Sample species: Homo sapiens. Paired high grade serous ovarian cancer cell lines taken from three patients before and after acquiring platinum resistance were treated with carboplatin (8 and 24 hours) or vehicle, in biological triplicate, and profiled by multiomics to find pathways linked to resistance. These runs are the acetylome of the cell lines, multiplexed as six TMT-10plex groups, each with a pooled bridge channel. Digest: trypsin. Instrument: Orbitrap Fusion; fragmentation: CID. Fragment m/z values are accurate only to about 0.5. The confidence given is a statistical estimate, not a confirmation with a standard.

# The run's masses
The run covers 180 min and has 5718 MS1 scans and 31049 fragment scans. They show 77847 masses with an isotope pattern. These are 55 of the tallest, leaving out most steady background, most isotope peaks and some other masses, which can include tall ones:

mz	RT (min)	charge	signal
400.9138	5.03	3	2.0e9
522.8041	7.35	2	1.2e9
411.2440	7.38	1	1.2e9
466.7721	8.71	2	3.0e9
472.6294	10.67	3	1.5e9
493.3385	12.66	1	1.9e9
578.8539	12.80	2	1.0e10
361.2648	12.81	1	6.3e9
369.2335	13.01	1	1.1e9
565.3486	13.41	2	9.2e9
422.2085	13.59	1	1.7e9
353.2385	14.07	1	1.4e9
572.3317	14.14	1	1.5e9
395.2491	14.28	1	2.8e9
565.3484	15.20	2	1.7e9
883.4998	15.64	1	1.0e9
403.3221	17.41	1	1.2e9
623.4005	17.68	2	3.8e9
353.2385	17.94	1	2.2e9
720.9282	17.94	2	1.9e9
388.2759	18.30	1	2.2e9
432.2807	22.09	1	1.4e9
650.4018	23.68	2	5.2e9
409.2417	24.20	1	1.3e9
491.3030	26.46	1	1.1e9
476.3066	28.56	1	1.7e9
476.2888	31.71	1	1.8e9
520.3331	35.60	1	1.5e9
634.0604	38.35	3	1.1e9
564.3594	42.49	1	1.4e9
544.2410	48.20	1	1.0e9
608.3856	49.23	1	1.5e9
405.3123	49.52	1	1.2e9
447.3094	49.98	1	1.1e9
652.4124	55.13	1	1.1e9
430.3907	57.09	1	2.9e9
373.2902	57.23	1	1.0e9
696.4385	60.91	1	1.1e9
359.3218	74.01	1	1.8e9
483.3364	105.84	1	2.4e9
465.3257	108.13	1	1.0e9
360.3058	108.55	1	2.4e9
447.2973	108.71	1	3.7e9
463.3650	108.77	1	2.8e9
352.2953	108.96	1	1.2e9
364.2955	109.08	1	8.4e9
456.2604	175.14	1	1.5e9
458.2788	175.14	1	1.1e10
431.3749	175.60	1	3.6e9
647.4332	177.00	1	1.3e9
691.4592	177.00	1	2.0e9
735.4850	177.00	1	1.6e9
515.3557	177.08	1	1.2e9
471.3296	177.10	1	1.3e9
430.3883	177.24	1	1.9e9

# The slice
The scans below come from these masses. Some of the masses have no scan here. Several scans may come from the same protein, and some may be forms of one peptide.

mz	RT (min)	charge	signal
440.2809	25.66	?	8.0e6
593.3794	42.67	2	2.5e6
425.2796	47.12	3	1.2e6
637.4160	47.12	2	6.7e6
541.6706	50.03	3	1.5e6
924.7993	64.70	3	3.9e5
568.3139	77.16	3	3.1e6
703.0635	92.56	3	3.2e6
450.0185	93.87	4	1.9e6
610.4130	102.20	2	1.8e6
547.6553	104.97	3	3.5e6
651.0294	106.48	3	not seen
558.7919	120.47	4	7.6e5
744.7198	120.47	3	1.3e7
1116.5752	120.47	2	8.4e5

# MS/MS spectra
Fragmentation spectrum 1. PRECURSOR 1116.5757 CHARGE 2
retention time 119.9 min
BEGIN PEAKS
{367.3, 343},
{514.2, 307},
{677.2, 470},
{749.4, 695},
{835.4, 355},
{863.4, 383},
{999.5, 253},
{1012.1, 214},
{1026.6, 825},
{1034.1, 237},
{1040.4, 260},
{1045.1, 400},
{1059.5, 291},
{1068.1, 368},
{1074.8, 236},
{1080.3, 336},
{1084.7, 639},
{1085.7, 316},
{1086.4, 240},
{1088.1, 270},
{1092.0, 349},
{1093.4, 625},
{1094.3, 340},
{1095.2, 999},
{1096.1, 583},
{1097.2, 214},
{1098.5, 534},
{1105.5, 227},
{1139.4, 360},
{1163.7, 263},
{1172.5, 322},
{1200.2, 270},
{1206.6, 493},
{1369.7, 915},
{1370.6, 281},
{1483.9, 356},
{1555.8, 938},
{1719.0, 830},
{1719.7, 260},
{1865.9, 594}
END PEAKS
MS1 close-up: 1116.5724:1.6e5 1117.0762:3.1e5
Peptide matches:
* [+229.1629]-HFYWYLTNEGIQYLR, probability 99%
Identified fragments: {"367.3": "b1", "514.2": "b2", "677.2": "b3", "749.4": "y6", "835.4": "a4", "863.4": "b4", "1026.6": "b5", "1093.4": "y9", "1094.3": "y9+i", "1139.4": "b6", "1206.6": "y10", "1369.7": "y11", "1370.6": "y11+i", "1483.9": "b9", "1555.8": "y12", "1719.0": "y13", "1865.9": "y14"}

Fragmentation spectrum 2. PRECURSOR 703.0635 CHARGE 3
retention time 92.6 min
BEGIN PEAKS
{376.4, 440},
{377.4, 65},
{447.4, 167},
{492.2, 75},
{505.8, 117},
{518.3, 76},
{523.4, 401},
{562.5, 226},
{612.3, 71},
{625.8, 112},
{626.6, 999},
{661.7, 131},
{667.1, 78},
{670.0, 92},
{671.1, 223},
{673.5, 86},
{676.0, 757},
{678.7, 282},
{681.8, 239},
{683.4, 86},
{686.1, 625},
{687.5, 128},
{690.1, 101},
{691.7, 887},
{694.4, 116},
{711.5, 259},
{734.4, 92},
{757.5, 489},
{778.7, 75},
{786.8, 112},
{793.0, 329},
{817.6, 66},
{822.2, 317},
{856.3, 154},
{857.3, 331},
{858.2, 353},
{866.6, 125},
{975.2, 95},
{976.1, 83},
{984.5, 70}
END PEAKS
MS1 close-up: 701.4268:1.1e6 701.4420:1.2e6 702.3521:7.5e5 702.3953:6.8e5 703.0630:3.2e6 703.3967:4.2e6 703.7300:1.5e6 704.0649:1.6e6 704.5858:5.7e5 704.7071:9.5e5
Peptide matches:
* [+229.1629]-RSPYNYLQVAYFK[+229.1629], probability 99%
Identified fragments: {"376.4": "y1", "377.4": "y1+i", "505.8": "b6^2", "523.4": "y2", "562.5": "b7^2", "626.6": "b8^2", "667.1": "b9-H2O^2", "676.0": "b9^2", "711.5": "b10^2", "757.5": "y4", "793.0": "b11^2", "866.6": "b12^2", "984.5": "y6"}

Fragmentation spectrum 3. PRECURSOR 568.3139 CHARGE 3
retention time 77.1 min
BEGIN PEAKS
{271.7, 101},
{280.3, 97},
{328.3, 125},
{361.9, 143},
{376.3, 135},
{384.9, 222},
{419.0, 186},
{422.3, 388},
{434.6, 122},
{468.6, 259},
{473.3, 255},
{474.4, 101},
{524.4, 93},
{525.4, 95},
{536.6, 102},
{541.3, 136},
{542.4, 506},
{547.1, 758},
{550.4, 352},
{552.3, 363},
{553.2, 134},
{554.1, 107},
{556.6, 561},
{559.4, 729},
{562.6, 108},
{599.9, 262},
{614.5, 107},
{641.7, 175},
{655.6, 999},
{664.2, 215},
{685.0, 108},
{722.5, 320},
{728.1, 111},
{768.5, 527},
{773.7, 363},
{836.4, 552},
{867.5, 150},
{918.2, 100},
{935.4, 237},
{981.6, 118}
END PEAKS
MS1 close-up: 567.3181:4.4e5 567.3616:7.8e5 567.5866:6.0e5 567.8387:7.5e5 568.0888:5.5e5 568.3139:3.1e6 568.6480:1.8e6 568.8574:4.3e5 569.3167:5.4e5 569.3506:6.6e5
Peptide matches:
* [+229.1629]-ALQLLVNYHSC[+57.0215]R, probability 99%
Identified fragments: {"280.3": "y4^2", "361.9": "y5^2", "419.0": "y6^2", "422.3": "y3", "434.6": "b6^2", "468.6": "y7^2 or y11^3", "524.4": "b3-H2O", "541.3": "y4-H2O", "542.4": "b3", "559.4": "y4", "562.6": "p-H2O^3", "641.7": "b9^2", "655.6": "b4", "685.0": "b10^2", "722.5": "y5", "768.5": "b5", "836.4": "y6", "867.5": "b6", "935.4": "y7", "981.6": "b7"}

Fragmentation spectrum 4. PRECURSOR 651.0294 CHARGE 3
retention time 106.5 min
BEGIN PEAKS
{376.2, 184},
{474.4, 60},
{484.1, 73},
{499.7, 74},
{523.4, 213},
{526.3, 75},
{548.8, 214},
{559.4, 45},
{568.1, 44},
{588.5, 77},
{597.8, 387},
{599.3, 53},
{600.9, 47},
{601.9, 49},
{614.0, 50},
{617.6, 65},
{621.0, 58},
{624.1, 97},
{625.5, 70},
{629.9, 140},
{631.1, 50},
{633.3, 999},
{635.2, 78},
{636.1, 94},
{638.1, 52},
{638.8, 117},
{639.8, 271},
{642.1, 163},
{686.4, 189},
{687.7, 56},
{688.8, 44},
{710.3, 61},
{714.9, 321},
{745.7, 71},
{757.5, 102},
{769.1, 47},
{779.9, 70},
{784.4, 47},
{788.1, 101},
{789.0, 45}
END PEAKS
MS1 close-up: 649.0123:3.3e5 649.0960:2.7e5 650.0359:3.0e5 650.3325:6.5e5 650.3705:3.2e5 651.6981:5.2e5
Compared with scan 2, the neutral mass is about 156.10 Da lighter. Recurring here: scan 2's y1, y2 and y4. Moved by the same mass, divided by the ion's charge: scan 2's b9^2 to 597.8 (b8^2 here), b10^2 to 633.3 (b9^2 here), b11^2 to 714.9 (b10^2 here).
Peptide matches:
* [+229.1629]-SPYNYLQVAYFK[+229.1629], probability 90%
Identified fragments: {"376.2": "y1", "523.4": "y2", "597.8": "b8^2", "633.3": "b9^2", "686.4": "y3", "714.9": "b10^2", "757.5": "y4"}

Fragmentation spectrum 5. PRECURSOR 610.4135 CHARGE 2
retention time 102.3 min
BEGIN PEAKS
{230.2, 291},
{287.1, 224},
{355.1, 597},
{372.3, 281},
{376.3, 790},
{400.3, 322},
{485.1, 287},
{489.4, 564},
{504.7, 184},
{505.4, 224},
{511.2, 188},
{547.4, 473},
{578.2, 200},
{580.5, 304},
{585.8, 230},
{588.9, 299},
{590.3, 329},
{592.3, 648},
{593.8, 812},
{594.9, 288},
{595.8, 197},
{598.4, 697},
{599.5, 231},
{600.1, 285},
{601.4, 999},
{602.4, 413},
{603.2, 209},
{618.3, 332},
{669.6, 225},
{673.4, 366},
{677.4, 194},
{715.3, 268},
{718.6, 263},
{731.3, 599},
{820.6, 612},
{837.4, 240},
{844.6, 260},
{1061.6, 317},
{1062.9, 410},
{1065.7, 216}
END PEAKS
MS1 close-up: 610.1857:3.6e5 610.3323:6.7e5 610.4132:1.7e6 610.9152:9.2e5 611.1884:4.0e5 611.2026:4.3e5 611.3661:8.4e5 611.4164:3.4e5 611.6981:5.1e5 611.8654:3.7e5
Peptide matches:
* [+229.1629]-GIFAIIK[+229.1629], probability 99%
Identified fragments: {"287.1": "b1", "372.3": "a2", "376.3": "y1", "400.3": "b2", "489.4": "y2", "547.4": "b3", "601.4": "p-H2O^2", "618.3": "b4", "673.4": "y4", "731.3": "b5", "820.6": "y5", "844.6": "b6"}

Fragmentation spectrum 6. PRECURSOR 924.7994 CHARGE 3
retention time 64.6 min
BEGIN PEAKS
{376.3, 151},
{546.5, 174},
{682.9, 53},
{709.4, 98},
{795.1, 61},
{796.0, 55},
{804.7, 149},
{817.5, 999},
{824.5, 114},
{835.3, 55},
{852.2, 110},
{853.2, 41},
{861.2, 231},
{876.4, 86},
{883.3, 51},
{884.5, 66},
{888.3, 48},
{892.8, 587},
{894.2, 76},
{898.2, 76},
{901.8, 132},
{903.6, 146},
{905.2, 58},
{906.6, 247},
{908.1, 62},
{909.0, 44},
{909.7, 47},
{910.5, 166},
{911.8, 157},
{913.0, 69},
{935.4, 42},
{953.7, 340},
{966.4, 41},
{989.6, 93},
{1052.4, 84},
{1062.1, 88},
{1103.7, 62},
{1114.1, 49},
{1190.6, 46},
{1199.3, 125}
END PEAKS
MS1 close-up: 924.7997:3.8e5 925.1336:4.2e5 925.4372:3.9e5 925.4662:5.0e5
Peptide matches:
* [+229.1629]-TSQNSELNNM[+15.9949]QDLVEDYK[+42.0106]K[+229.1629], probability 99%
Identified fragments: {"376.3": "y1", "546.5": "y2", "682.9": "b10^2", "709.4": "y3", "804.7": "b12^2", "824.5": "y4", "852.2": "b13-H2O^2", "861.2": "b13^2", "876.4": "b6", "892.8": "y12^2", "910.5": "b14^2", "953.7": "y5", "989.6": "b7", "1052.4": "y6", "1103.7": "b8", "1199.3": "b18^2"}

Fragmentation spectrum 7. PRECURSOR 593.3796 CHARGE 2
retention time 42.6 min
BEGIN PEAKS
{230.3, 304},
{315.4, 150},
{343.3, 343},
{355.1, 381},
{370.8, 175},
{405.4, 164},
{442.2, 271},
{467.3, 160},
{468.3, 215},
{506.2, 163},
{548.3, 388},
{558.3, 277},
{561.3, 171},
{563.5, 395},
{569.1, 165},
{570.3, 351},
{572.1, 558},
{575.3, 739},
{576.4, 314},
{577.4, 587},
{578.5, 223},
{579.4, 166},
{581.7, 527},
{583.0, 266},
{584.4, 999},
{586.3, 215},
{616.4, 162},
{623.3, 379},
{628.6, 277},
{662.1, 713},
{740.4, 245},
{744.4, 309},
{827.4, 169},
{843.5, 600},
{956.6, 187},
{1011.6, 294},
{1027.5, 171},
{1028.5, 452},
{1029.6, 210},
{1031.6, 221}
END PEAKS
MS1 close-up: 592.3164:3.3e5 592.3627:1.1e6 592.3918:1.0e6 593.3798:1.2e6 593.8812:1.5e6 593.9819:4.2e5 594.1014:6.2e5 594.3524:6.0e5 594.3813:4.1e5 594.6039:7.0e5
Peptide matches:
* [+229.1629]-LVQK[+42.0106]SLAR, probability 99%
Identified fragments: {"315.4": "a1", "343.3": "b1", "370.8": "b4^2", "442.2": "b2", "570.3": "b3", "584.4": "p-H2O^2", "616.4": "y5", "740.4": "b4", "744.4": "y6", "827.4": "b5", "843.5": "y7", "1011.6": "b7"}

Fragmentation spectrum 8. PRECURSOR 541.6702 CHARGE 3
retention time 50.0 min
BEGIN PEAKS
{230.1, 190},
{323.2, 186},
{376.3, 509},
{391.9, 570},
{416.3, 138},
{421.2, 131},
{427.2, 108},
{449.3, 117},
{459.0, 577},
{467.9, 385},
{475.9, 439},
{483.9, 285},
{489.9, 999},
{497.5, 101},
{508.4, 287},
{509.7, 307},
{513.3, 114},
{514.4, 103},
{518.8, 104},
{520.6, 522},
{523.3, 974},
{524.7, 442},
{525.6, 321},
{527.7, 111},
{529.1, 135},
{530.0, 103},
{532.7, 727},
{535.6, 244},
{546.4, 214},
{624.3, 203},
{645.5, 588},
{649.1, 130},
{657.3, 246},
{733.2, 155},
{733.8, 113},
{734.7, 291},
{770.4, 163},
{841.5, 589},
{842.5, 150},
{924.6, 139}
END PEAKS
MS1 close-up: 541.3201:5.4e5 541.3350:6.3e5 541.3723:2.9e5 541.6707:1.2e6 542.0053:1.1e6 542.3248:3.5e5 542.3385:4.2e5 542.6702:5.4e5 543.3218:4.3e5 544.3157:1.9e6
Peptide matches:
* [+229.1629]-LQGEIAHVK[+42.0106]K[+229.1629], probability 99%
Identified fragments: {"323.2": "y6^3 or y3^2", "376.3": "y1", "391.9": "y4^2", "421.2": "b6^2", "427.2": "y5^2", "483.9": "y6^2", "489.9": "b7^2", "546.4": "y2", "624.3": "b9^2", "645.5": "y3", "657.3": "b4", "770.4": "b5", "841.5": "b6", "842.5": "b6+i"}

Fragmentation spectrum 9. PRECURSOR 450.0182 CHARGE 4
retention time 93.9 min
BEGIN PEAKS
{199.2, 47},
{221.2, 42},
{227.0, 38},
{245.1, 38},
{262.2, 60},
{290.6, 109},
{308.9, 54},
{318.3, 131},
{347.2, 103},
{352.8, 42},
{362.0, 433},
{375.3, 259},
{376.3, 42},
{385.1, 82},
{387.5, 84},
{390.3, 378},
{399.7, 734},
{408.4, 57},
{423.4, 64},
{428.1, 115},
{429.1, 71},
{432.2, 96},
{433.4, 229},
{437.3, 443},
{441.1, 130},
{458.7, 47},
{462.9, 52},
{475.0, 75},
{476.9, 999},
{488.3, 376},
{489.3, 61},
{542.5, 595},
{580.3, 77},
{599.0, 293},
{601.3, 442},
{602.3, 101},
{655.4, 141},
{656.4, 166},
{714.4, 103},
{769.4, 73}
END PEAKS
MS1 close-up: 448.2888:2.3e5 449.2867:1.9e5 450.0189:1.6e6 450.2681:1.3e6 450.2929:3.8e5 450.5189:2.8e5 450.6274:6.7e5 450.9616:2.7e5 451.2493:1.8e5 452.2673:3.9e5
Peptide matches:
* [+229.1629]-RGQPFHMLLLLSR, probability 99%
Identified fragments: {"262.2": "y2", "318.3": "b6^3", "362.0": "b7^3", "375.3": "y3", "376.3": "y3+i", "399.7": "b8^3", "408.4": "b5^2", "423.4": "y7^2", "437.3": "b9^3", "476.9": "b6^2", "488.3": "y4", "489.3": "y4+i", "542.5": "b7^2", "599.0": "b8^2", "601.3": "y5", "602.3": "y5+i", "655.4": "b9^2", "714.4": "y6"}

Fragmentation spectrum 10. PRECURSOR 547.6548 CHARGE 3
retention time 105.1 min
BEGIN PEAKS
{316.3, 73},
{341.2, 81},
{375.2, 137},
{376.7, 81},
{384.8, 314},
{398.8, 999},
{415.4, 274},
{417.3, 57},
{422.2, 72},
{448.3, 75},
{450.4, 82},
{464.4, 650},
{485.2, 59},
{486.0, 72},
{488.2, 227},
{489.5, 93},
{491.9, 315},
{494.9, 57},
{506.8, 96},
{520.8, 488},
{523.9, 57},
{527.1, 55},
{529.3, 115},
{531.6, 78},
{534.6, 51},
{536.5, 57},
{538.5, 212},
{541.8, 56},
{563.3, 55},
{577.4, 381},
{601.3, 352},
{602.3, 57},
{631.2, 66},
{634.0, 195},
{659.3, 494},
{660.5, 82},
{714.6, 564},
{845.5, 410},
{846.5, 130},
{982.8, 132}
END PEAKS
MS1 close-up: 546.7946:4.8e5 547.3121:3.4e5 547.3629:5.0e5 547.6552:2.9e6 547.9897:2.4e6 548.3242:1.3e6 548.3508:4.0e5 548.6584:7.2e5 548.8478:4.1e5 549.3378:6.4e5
Compared with scan 9, the neutral mass is about 156.10 Da lighter. Shared peaks include scan 9's y3, y4, y5 and y6. Moved by the same mass, divided by the ion's charge: scan 9's b6^2 to 398.8 (b5^2 here), b7^2 to 464.4 (b6^2 here), b8^2 to 520.8 (b7^2 here), b9^2 to 577.4 (b8^2 here).
Peptide matches:
* [+229.1629]-GQPFHMLLLLSR, probability 99%
Identified fragments: {"375.2": "y3", "398.8": "b5^2", "415.4": "b2", "464.4": "b6^2", "488.2": "y4", "491.9": "y8^2", "520.8": "b7^2", "541.8": "p-H2O^3", "577.4": "b8^2", "601.3": "y5", "602.3": "y5+i", "634.0": "b9^2", "659.3": "b4", "660.5": "b4+i", "714.6": "y6", "845.5": "y7", "846.5": "y7+i", "982.8": "y8"}

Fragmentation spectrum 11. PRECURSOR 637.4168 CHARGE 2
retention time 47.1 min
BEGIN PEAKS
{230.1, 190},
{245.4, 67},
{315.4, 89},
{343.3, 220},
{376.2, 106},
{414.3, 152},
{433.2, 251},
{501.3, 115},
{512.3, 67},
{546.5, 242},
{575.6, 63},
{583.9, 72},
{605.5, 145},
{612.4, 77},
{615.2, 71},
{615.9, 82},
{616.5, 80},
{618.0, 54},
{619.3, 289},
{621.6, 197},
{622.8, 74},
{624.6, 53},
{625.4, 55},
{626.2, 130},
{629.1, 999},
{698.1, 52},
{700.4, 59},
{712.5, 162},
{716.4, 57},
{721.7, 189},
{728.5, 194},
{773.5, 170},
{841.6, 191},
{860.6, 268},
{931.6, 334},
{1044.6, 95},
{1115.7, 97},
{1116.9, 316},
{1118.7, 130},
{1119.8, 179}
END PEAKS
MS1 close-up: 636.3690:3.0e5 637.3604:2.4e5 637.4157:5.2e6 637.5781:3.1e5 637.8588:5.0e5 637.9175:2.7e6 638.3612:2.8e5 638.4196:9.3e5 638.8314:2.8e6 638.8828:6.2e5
Peptide matches:
* [+229.1629]-LASGK[+42.0106]LGK[+229.1629], probability 99%
Identified fragments: {"315.4": "a1", "343.3": "b1", "376.2": "y1", "414.3": "b2", "433.2": "y2", "501.3": "b3", "546.5": "y3", "700.4": "a5", "716.4": "y4", "728.5": "b5", "773.5": "y5", "841.6": "b6", "860.6": "y6", "931.6": "y7"}

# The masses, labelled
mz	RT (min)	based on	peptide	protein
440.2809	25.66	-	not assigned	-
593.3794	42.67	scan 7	[+229.1629]-LVQK[+42.0106]SLAR	HMGCS1
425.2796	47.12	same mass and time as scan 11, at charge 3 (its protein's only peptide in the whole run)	[+229.1629]-LASGK[+42.0106]LGK[+229.1629]	AATF (rests on one peptide)
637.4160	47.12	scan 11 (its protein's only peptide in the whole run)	[+229.1629]-LASGK[+42.0106]LGK[+229.1629]	AATF (rests on one peptide)
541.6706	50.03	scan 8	[+229.1629]-LQGEIAHVK[+42.0106]K[+229.1629]	KRT2 (or a close relative), a contaminant
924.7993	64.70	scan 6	[+229.1629]-TSQNSELNNM[+15.9949]QDLVEDYK[+42.0106]K[+229.1629]	KRT2 (or a close relative), a contaminant
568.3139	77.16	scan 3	[+229.1629]-ALQLLVNYHSC[+57.0215]R	TTPAL
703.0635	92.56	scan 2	[+229.1629]-RSPYNYLQVAYFK[+229.1629]	P3H1
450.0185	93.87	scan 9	[+229.1629]-RGQPFHMLLLLSR	TGM1
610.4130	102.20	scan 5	[+229.1629]-GIFAIIK[+229.1629]	TTPAL
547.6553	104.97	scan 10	[+229.1629]-GQPFHMLLLLSR	TGM1
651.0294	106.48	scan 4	[+229.1629]-SPYNYLQVAYFK[+229.1629]	P3H1
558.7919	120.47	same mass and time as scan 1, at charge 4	[+229.1629]-HFYWYLTNEGIQYLR	RPS10
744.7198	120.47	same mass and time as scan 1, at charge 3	[+229.1629]-HFYWYLTNEGIQYLR	RPS10
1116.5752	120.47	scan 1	[+229.1629]-HFYWYLTNEGIQYLR	RPS10

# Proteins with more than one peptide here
- Scans 2 and 4: 2 peptides of Prolyl 3-hydroxylase 1 (P3H1, Q32P28). These scans cover residues 143-155 of its 736 residues.
- Scans 3 and 5: 2 peptides of Alpha-tocopherol transfer protein-like (TTPAL, Q9BTX7). These scans cover residues 95-106 and 234-240 of its 342 residues.
- Scans 6 and 8: 2 peptides of Keratin, type II cytoskeletal 2 epidermal (KRT2, P35908), a common contaminant. These scans cover residues 248-266 and 406-415 of its 639 residues.
- Scans 9 and 10: 2 peptides of Protein-glutamine gamma-glutamyltransferase K (TGM1, P22735). These scans cover residues 143-155 of its 817 residues.